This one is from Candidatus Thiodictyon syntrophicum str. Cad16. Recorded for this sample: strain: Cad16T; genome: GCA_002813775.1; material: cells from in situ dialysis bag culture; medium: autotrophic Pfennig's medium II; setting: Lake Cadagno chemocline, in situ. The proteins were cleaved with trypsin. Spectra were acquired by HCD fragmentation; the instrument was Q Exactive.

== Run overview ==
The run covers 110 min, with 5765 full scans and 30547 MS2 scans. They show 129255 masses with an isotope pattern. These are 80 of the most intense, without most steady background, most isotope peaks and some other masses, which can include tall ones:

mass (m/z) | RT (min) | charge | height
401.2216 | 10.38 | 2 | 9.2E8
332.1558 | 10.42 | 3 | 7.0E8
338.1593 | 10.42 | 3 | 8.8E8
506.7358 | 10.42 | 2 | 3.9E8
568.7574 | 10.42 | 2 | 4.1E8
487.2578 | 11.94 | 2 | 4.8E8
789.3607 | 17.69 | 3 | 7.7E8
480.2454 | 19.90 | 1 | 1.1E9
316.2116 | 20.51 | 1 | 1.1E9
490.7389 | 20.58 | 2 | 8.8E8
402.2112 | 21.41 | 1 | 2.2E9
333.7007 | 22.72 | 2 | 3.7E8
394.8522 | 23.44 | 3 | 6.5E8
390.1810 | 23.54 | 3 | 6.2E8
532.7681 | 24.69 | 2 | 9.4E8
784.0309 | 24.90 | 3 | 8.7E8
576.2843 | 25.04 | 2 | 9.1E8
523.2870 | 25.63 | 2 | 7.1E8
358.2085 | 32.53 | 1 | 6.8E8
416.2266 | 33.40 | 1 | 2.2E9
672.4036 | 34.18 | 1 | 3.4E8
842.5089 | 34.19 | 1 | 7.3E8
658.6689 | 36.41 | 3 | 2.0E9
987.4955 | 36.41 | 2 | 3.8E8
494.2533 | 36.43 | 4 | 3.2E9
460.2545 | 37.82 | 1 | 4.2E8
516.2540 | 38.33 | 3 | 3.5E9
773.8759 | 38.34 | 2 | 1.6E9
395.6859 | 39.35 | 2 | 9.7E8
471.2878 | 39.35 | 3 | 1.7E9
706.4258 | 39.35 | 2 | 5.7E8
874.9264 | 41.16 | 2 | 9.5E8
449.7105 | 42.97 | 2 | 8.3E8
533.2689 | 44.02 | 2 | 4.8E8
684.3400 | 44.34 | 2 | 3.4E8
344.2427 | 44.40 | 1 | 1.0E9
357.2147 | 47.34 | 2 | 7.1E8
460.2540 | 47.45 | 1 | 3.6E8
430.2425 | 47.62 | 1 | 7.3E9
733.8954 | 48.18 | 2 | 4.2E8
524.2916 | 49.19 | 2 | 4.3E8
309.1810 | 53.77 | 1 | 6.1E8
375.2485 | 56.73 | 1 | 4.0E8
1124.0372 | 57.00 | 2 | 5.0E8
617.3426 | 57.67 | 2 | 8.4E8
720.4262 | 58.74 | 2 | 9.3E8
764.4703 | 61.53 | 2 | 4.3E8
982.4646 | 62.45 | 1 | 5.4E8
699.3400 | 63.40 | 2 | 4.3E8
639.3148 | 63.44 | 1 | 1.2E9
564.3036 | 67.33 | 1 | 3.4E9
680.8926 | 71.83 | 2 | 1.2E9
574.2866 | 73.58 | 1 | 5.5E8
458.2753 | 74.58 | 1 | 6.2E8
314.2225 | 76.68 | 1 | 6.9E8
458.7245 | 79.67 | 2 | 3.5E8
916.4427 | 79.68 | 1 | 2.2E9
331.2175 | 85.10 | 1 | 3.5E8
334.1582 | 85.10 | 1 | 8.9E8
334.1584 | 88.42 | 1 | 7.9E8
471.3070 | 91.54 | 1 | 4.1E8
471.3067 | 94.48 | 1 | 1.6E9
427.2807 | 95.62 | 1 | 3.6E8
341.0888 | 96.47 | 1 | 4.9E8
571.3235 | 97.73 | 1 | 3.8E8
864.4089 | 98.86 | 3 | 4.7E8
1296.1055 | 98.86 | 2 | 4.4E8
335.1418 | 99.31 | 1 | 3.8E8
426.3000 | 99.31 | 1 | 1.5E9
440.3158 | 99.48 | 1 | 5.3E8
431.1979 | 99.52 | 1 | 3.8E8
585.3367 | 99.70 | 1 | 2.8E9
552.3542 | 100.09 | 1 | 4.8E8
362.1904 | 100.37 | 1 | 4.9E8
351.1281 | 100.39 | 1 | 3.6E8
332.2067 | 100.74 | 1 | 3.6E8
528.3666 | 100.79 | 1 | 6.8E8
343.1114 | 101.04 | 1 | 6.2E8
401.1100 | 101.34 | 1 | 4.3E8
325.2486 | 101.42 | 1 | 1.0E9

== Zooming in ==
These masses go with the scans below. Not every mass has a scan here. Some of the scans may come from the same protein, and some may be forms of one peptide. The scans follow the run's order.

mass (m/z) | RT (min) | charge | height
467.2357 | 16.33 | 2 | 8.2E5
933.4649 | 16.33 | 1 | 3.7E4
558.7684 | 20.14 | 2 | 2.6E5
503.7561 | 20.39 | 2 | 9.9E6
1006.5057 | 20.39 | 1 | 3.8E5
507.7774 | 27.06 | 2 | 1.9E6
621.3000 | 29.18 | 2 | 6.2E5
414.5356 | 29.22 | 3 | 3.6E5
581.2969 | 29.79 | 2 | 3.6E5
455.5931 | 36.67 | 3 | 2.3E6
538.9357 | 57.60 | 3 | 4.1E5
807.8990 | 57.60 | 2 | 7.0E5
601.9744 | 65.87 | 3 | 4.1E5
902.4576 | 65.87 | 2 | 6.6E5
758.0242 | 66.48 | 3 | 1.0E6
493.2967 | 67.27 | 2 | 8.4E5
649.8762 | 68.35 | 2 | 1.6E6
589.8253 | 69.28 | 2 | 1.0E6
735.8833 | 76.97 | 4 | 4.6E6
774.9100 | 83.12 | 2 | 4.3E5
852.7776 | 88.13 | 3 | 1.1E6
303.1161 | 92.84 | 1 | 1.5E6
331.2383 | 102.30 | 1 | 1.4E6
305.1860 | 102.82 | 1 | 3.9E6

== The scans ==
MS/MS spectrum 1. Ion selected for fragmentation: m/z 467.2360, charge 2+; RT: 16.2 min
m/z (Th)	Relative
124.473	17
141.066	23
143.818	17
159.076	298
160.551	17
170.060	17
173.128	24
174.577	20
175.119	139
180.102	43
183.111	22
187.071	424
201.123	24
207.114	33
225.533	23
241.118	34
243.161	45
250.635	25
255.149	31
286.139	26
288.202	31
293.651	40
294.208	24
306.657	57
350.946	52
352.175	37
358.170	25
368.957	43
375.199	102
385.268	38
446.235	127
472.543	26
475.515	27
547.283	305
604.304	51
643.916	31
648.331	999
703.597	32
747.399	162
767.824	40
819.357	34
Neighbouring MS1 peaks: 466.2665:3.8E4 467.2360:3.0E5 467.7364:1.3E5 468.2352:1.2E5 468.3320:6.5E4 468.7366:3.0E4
Interpreted peaks: y1 (175.119) | y3 (375.199) | y4 (446.235) | y5 (547.283) | y6 (648.331) | y7 (747.399) | b2 (187.071) | b3 (286.139) | y3-NH3 (358.170) | a2 (159.076) | internal VT-CO (173.128) | internal VT-H2O (183.111) | internal VT (201.123)
Assignment: DAVTTAAER (firm)
Protein: Probable cytosol aminopeptidase (pepA, A0A2K8U783, Candidatus Thiodictyon)

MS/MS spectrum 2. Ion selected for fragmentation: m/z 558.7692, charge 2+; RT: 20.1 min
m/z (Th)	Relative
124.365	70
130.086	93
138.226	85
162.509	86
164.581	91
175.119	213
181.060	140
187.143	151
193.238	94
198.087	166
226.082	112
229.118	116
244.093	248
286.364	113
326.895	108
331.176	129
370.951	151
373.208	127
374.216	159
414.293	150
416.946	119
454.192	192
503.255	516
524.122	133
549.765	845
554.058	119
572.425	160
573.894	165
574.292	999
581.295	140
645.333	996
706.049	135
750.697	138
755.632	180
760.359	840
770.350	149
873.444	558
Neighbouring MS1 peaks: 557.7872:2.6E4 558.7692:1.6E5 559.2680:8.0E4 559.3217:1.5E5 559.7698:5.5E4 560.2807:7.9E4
Interpreted peaks: y1 (175.119) | y3 (374.216) | y4 (503.255) | y5 (574.292) | y6 (645.333) | y7 (760.359) | y8 (873.444) | b2 (244.093) | b2-H2O (226.082) | b4-H2O (454.192) | precursor-H2O^2 (549.765) | internal DL (229.118)
Assignment: QDLDAAEQAR (firm)
Protein: Probable cytosol aminopeptidase (pepA, A0A2K8U783, Candidatus Thiodictyon)

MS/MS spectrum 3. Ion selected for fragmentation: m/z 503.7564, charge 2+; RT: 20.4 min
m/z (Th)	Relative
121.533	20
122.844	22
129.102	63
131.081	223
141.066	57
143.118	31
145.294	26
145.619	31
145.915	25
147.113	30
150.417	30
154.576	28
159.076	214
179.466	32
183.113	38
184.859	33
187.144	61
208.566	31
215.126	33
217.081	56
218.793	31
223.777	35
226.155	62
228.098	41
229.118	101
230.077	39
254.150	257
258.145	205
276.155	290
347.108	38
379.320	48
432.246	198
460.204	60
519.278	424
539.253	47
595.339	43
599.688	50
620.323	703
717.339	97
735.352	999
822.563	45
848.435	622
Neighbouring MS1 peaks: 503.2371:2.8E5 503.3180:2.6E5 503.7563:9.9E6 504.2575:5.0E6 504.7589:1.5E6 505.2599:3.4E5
Interpreted peaks: y1 (147.113) | y2 (276.155) | y4 (432.246) | y5 (519.278) | y6 (620.323) | y7 (735.352) | y8 (848.435) | b2 (159.076) | y1-H2O (129.102) | y2-H2O (258.145) | y7-H2O (717.339) | b2-H2O (141.066) | b3-H2O (254.150) | a2 (131.081) | internal DT (217.081) | internal LD (229.118)
Assignment: GTLDTSGVEK (firm)
Protein: Small ribosomal subunit protein uS12 (rpsL, A0A2K8UDN0, Candidatus Thiodictyon)

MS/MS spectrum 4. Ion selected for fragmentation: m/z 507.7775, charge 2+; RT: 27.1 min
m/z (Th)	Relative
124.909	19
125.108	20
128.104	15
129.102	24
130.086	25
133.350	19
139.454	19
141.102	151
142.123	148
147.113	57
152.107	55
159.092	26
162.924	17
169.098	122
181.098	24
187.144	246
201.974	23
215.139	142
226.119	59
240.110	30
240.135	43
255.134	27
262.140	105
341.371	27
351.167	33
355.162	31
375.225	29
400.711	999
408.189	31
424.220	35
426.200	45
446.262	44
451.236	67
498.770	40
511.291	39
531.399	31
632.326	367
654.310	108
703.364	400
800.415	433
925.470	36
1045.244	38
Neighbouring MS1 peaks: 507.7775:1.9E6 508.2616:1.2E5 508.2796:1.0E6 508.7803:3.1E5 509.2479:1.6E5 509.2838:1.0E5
Interpreted peaks: y1 (147.113) | y2 (262.140) | y3 (375.225) | y4 (446.262) | y6 (632.326) | y7 (703.364) | y8 (800.415) | y8^2 (400.711) | y9^2 (451.236) | b2 (215.139) | y1-H2O (129.102) | y1-NH3 (130.086) | a2 (187.144) | precursor-H2O^2 (498.770) | internal PA-CO (141.102) | internal PA (169.098) | internal PAG (226.119) | internal PAGE (355.162) | internal PAGEA (426.200)
Assignment: LTPAGEALDK (firm)
Protein: Probable cytosol aminopeptidase (pepA, A0A2K8U783, Candidatus Thiodictyon)

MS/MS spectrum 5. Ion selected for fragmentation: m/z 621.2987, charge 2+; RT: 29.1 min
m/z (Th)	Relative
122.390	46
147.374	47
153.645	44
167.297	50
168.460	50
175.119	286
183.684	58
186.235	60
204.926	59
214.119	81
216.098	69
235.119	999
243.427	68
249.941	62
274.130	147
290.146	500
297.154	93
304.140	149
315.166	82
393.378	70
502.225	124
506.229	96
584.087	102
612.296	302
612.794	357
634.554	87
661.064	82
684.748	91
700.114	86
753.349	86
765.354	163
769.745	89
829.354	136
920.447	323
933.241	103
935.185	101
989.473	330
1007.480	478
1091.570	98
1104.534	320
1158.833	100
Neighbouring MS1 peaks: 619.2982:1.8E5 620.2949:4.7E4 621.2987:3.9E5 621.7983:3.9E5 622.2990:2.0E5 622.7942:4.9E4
Interpreted peaks: y1 (175.119) | y2 (290.146) | y4 (502.225) | y8 (920.447) | y9 (1007.480) | y10 (1104.534) | b2 (235.119) | y9-H2O (989.473) | b3-H2O (304.140) | precursor-H2O^2 (612.296) | precursor-H2O^2 M+1 (612.794)
Assignment: HPSGLFTPDDR (firm)
Protein: Probable cytosol aminopeptidase (pepA, A0A2K8U783, Candidatus Thiodictyon)

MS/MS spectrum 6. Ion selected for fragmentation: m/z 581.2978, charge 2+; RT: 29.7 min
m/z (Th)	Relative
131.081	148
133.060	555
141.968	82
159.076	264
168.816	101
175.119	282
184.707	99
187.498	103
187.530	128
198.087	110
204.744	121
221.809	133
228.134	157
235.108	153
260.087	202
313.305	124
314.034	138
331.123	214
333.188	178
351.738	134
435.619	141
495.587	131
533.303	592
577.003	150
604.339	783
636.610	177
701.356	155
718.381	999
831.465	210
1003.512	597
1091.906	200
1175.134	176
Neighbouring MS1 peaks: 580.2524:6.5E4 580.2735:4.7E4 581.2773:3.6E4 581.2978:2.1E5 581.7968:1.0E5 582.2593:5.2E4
Interpreted peaks: y1 (175.119) | y3 (333.188) | y5 (533.303) | y6 (604.339) | y7 (718.381) | y8 (831.465) | y10 (1003.512) | b2 (159.076) | b4 (331.123) | y7-NH3 (701.356) | b3-H2O (198.087) | a2 (131.081) | internal LN (228.134) | internal SGD (260.087)
Assignment: ASGDLNASLGTR (firm)
Protein: CIA30 family protein (THSYN_22260, A0A2K8UD80, Candidatus Thiodictyon)

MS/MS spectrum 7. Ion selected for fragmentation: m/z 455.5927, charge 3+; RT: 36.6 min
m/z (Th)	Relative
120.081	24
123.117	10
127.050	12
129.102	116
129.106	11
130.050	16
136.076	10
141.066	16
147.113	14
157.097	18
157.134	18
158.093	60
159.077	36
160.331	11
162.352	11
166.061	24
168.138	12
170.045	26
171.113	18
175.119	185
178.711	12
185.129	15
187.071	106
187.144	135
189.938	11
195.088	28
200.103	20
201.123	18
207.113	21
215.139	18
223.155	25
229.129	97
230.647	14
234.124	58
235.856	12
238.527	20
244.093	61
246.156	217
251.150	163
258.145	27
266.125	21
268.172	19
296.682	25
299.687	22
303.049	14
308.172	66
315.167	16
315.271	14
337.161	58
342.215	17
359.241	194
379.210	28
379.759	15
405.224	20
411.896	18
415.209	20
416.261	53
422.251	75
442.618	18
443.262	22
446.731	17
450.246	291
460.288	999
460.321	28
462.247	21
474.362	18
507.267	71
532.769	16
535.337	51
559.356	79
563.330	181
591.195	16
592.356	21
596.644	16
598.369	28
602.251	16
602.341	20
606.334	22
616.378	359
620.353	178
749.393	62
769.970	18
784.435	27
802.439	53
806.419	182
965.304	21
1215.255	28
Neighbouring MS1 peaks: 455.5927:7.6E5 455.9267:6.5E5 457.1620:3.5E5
Interpreted peaks: y1 (175.119) | y2 (246.156) | y3 (359.241) | y4 (460.288) | y4^2 (230.647) | y5 (559.356) | y6 (616.378) | y8 (802.439) | b2 (251.150) | b3 (308.172) | b4 (379.210) | b5 (450.246) | b6 (563.330) | b7 (620.353) | b8 (749.393) | b9 (806.419) | y1-NH3 (158.093) | y2-NH3 (229.129) | y3-NH3 (342.215) | y4-NH3 (443.262) | y6-H2O (598.369) | y6-H2O^2 (299.687) | y8-H2O (784.435) | b7-H2O (602.341) | a2 (223.155) | a5 (422.251) | a6 (535.337) | a7 (592.356) | internal GV-CO (129.102) | internal GV (157.097) | internal AI-CO (157.134) | internal GE-CO (159.077) | internal IG (171.113) | internal AI (185.129) | internal GE (187.071) | internal TL-CO (187.144) | internal HG (195.088) | internal GAA (200.103) | internal VT (201.123) | internal TL (215.139) | internal GEG (244.093) | internal GVT (258.145) | internal HGA (266.125) | internal HGAA (337.161)
Assignment: LHGAAIGEGVTLAR (firm)
Protein: Probable cytosol aminopeptidase (pepA, A0A2K8U783, Candidatus Thiodictyon)

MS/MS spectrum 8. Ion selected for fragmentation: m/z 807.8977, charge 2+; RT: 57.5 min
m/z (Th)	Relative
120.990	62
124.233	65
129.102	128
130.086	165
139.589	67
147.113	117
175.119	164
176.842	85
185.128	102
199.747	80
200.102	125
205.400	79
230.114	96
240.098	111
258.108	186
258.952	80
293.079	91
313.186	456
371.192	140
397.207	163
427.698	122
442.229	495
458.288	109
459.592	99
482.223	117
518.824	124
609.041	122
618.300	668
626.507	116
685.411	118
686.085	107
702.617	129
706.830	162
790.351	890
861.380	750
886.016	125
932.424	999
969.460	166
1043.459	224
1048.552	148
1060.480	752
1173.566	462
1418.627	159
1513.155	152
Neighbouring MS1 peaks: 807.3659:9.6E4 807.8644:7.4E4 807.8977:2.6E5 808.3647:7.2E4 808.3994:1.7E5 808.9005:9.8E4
Interpreted peaks: y1 (175.119) | y5 (618.300) | y7 (790.351) | y8 (861.380) | y9 (932.424) | y10 (1060.480) | y11 (1173.566) | b2 (185.128) | b3 (313.186) | b4 (442.229) | y10-NH3 (1043.459) | y13-H2O^2 (706.830) | internal AQ (200.102) | internal QE-CO (230.114) | internal QE-H2O (240.098) | internal QE (258.108) | internal QEL (371.192)
Assignment: LAQELQAAGDAAWDR (firm)
Protein: Probable cytosol aminopeptidase (pepA, A0A2K8U783, Candidatus Thiodictyon)

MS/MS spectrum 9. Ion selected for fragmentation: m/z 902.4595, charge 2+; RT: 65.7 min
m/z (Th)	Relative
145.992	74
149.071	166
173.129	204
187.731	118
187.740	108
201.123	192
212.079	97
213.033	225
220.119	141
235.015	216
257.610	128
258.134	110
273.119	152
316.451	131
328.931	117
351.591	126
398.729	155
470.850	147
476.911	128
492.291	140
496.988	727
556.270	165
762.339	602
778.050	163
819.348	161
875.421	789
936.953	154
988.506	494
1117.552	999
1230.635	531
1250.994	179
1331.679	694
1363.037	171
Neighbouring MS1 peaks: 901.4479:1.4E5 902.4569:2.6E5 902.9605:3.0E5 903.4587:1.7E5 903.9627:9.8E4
Interpreted peaks: y7 (762.339) | y8 (875.421) | y9 (988.506) | y10 (1117.552) | y11 (1230.635) | y12 (1331.679) | b2 (201.123) | b6-H2O (556.270) | a2 (173.129) | internal SGQ (273.119)
Assignment: SLSGQTIEILNTDAEGR (good)
Protein: Probable cytosol aminopeptidase (pepA, A0A2K8U783, Candidatus Thiodictyon)

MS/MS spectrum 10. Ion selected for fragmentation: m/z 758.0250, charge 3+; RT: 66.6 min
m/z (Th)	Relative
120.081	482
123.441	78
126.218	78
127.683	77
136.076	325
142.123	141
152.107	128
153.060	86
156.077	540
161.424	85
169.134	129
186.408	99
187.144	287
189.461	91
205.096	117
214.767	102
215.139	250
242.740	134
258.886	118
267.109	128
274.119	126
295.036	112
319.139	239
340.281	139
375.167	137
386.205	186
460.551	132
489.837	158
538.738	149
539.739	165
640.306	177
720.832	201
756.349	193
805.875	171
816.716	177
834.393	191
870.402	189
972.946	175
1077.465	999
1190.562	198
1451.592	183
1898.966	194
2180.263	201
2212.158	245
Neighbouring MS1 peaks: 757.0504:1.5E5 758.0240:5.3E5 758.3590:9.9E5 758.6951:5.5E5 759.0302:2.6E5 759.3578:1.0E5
Interpreted peaks: y1 (156.077) | y5 (640.306) | y7 (834.393) | y10 (1077.465) | y11 (1190.562) | y13^2 (720.832) | y14^2 (756.349) | y15^2 (805.875) | y16^2 (870.402) | b2 (215.139) | b4 (386.205) | y2-H2O (267.109) | a2 (187.144) | internal GF (205.096) | internal NGF (319.139) | imm(F) (120.081) | imm(Y) (136.076)
Assignment: LTNGFEVASYIGGEGHNLQEH (firm)
Protein: Small ribosomal subunit protein uS12 (rpsL, A0A2K8UDN0, Candidatus Thiodictyon)

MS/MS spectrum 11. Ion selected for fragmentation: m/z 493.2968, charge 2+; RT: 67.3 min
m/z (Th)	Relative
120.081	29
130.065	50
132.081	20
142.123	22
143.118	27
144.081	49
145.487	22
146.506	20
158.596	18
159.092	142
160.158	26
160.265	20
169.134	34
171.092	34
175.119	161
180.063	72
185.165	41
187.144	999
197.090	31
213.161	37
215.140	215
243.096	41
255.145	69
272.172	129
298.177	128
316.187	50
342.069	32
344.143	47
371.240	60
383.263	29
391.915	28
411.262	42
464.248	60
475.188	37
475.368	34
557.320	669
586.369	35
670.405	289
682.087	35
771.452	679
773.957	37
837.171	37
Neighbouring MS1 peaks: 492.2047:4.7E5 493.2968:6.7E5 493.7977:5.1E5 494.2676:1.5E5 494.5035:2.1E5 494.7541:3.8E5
Interpreted peaks: y1 (175.119) | y2 (272.172) | y3 (371.240) | y4 (557.320) | y5 (670.405) | y6 (771.452) | b2 (215.140) | b3 (316.187) | y2-NH3 (255.145) | b3-H2O (298.177) | b4-H2O (411.262) | a2 (187.144) | imm(W) (159.092)
Assignment: TLTLWVPR (firm)
Protein: Probable cytosol aminopeptidase (pepA, A0A2K8U783, Candidatus Thiodictyon)

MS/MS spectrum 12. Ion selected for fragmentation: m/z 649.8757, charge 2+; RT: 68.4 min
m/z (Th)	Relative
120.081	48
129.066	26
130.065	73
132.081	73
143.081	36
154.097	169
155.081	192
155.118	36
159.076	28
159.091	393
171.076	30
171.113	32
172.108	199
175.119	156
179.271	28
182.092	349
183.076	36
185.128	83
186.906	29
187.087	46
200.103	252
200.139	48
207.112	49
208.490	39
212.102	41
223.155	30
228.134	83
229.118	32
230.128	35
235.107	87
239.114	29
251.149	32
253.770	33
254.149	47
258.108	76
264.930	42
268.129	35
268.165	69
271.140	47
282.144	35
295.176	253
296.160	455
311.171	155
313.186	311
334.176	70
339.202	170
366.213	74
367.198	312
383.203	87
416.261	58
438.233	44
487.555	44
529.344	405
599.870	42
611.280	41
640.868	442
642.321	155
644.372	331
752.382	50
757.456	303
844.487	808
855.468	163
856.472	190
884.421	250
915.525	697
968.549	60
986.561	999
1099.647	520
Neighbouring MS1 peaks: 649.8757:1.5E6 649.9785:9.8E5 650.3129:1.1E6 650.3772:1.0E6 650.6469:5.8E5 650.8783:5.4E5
Interpreted peaks: y1 (175.119) | y3 (416.261) | y4 (529.344) | y5 (644.372) | y6 (757.456) | y7 (844.487) | y8 (915.525) | y9 (986.561) | y10 (1099.647) | b2 (200.103) | b3 (313.186) | y9-H2O (968.549) | b2-H2O (182.092) | b2-NH3 (183.076) | b3-H2O (295.176) | b3-NH3 (296.160) | b4-H2O (366.213) | b4-NH3 (367.198) | b5-NH3 (438.233) | a2 (172.108) | precursor-H2O^2 (640.868) | internal AA (143.081) | internal AS (159.076) | internal AL (185.128) | internal ID (229.118)
Assignment: QALAASIDLLQR (firm)
Protein: Probable cytosol aminopeptidase (pepA, A0A2K8U783, Candidatus Thiodictyon)

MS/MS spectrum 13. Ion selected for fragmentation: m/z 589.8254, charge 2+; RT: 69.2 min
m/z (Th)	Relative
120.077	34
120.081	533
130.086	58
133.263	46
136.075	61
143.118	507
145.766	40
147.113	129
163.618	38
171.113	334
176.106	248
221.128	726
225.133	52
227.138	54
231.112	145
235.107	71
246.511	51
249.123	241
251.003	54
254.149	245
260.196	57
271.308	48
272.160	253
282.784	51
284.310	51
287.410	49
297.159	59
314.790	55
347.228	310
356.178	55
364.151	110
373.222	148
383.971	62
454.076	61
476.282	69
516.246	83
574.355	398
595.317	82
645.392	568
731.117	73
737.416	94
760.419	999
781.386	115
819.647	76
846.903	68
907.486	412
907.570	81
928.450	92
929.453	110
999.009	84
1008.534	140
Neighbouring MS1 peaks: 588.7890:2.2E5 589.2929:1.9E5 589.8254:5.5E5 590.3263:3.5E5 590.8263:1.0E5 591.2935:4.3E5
Interpreted peaks: y1 (147.113) | y2 (260.196) | y3 (347.228) | y6 (574.355) | y7 (645.392) | y8 (760.419) | y9 (907.486) | y10 (1008.534) | b2 (171.113) | b3 (272.160) | y1-NH3 (130.086) | b3-H2O (254.149) | b5-H2O (516.246) | a2 (143.118) | internal TF-CO (221.128) | internal TF-H2O (231.112) | internal TF (249.123) | internal TFD (364.151) | imm(F) (120.081)
Assignment: GLTFDAGGISIK (firm)
Protein: Probable cytosol aminopeptidase (pepA, A0A2K8U783, Candidatus Thiodictyon)

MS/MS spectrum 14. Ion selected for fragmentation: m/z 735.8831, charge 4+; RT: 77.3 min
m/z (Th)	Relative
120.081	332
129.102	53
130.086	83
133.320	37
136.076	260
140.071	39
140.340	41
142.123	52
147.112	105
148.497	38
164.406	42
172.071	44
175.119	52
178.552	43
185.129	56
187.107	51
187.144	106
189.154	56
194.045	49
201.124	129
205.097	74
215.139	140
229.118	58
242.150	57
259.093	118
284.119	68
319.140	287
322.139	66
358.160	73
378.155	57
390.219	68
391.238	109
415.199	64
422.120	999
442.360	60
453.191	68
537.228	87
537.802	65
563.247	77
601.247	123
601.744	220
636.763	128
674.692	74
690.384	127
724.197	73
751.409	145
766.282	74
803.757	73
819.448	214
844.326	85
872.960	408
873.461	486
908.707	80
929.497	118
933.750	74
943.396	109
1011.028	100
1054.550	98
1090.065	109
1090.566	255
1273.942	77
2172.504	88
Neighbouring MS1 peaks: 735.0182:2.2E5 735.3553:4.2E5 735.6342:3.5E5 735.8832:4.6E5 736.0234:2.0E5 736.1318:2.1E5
Interpreted peaks: y1 (175.119) | y13^2 (751.409) | y16^2 (872.960) | y17^2 (929.497) | y18^2 (1011.028) | y19^2 (1054.550) | y20^2 (1090.065) | b2 (215.139) | a2 (187.144) | internal NGF (319.140) | internal ASY (322.139) | imm(F) (120.081) | imm(Y) (136.076) | y16^2 M+1 (873.461) | y20^2 M+1 (1090.566)
Assignment: LTNGFEVASYIGGEGHNLQEHSVVLIR selected as M+1 (good)
Protein: Small ribosomal subunit protein uS12 (rpsL, A0A2K8UDN0, Candidatus Thiodictyon)

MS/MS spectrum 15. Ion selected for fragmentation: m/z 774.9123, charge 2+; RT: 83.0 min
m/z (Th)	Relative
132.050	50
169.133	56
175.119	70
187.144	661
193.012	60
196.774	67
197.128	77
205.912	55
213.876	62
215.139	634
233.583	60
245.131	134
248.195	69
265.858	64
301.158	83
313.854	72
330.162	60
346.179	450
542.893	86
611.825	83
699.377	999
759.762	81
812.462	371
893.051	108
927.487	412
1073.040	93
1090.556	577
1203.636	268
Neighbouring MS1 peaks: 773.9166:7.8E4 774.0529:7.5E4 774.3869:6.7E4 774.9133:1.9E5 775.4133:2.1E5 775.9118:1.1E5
Interpreted peaks: y1 (175.119) | y7 (699.377) | y8 (812.462) | y9 (927.487) | y10 (1090.556) | y11 (1203.636) | b2 (215.139) | b3 (346.179) | b2-H2O (197.128) | a2 (187.144) | internal LM (245.131)
Assignment: TLMLYDLPGVAAER (firm)
Protein: Probable cytosol aminopeptidase (pepA, A0A2K8U783, Candidatus Thiodictyon)

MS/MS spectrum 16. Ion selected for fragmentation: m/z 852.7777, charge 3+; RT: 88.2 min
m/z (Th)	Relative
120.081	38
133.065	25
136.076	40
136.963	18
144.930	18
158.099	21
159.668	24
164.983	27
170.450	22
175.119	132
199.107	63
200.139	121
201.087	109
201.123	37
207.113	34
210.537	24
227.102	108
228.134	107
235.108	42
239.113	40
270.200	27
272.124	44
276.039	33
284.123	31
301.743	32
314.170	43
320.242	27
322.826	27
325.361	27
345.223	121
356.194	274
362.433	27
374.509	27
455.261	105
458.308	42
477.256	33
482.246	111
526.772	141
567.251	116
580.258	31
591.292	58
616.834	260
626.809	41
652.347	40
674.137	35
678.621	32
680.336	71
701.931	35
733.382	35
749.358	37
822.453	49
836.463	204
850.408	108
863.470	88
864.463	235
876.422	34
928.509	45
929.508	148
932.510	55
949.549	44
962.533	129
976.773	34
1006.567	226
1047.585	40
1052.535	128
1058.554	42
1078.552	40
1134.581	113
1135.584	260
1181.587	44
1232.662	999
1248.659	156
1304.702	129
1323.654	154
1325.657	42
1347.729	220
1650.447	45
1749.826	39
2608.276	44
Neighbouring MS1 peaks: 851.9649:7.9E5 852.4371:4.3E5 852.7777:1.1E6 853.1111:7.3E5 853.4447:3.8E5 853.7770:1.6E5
Interpreted peaks: y1 (175.119) | y3 (345.223) | y4 (458.308) | y7 (836.463) | y8 (949.549) | y9 (1006.567) | y11 (1232.662) | y11^2 (616.834) | y12^2 (652.347) | b2 (239.113) | b6 (567.251) | b7 (680.336) | b11 (1052.535) | b11^2 (526.772) | b12 (1181.587) | b12^2 (591.292) | b13^2 (626.809) | b14 (1323.654) | b8-H2O (749.358) | b9-H2O (850.408) | b10-H2O^2 (482.246) | internal PE-CO (199.107) | internal EA (201.087) | internal LS (201.123) | internal PE (227.102) | internal AEA (272.124) | internal PEG (284.123) | internal EAL (314.170) | imm(Y) (136.076)
Assignment: THAGEALSTLAEAAPEGLSQYLAVR selected as M+1 (firm)
Protein: Probable cytosol aminopeptidase (pepA, A0A2K8U783, Candidatus Thiodictyon)

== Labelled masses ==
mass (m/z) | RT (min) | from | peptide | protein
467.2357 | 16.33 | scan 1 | DAVTTAAER | pepA
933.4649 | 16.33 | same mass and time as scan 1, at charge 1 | DAVTTAAER | pepA
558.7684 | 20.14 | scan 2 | QDLDAAEQAR | pepA
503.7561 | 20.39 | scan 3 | GTLDTSGVEK | rpsL
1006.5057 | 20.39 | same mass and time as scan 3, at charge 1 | GTLDTSGVEK | rpsL
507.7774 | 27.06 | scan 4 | LTPAGEALDK | pepA
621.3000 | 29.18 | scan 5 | HPSGLFTPDDR | pepA
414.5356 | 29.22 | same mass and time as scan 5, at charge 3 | HPSGLFTPDDR | pepA
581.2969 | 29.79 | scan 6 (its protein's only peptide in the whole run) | ASGDLNASLGTR | CIA30 family protein (A0A2K8UD80) (rests on one peptide)
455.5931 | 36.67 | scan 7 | LHGAAIGEGVTLAR | pepA
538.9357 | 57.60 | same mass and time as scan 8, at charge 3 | LAQELQAAGDAAWDR | pepA
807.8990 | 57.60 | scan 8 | LAQELQAAGDAAWDR | pepA
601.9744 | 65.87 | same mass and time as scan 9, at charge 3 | SLSGQTIEILNTDAEGR | pepA
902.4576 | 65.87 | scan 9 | SLSGQTIEILNTDAEGR | pepA
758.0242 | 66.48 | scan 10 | LTNGFEVASYIGGEGHNLQEH | rpsL
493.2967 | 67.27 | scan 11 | TLTLWVPR | pepA
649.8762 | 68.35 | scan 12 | QALAASIDLLQR | pepA
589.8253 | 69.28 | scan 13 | GLTFDAGGISIK | pepA
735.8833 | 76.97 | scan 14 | LTNGFEVASYIGGEGHNLQEHSVVLIR selected as M+1 | rpsL
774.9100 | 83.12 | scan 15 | TLMLYDLPGVAAER | pepA
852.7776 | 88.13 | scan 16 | THAGEALSTLAEAAPEGLSQYLAVR selected as M+1 | pepA
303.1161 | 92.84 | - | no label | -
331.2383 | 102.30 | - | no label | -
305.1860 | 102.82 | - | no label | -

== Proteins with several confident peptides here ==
- Scans 1, 2, 4, 5, 7, 8, 9, 11, 12, 13, 15 and 16: 12 peptides of Probable cytosol aminopeptidase (pepA, A0A2K8U783, Candidatus Thiodictyon). These scans cover residues 28-37, 59-72, 91-136, 156-163, 165-188, 269-280, 338-354 and 389-414 of its 502 residues.
- Scans 3, 10 and 14: 3 peptides of Small ribosomal subunit protein uS12 (rpsL, A0A2K8UDN0, Candidatus Thiodictyon). These scans cover residues 57-83 and 100-109 of its 124 residues.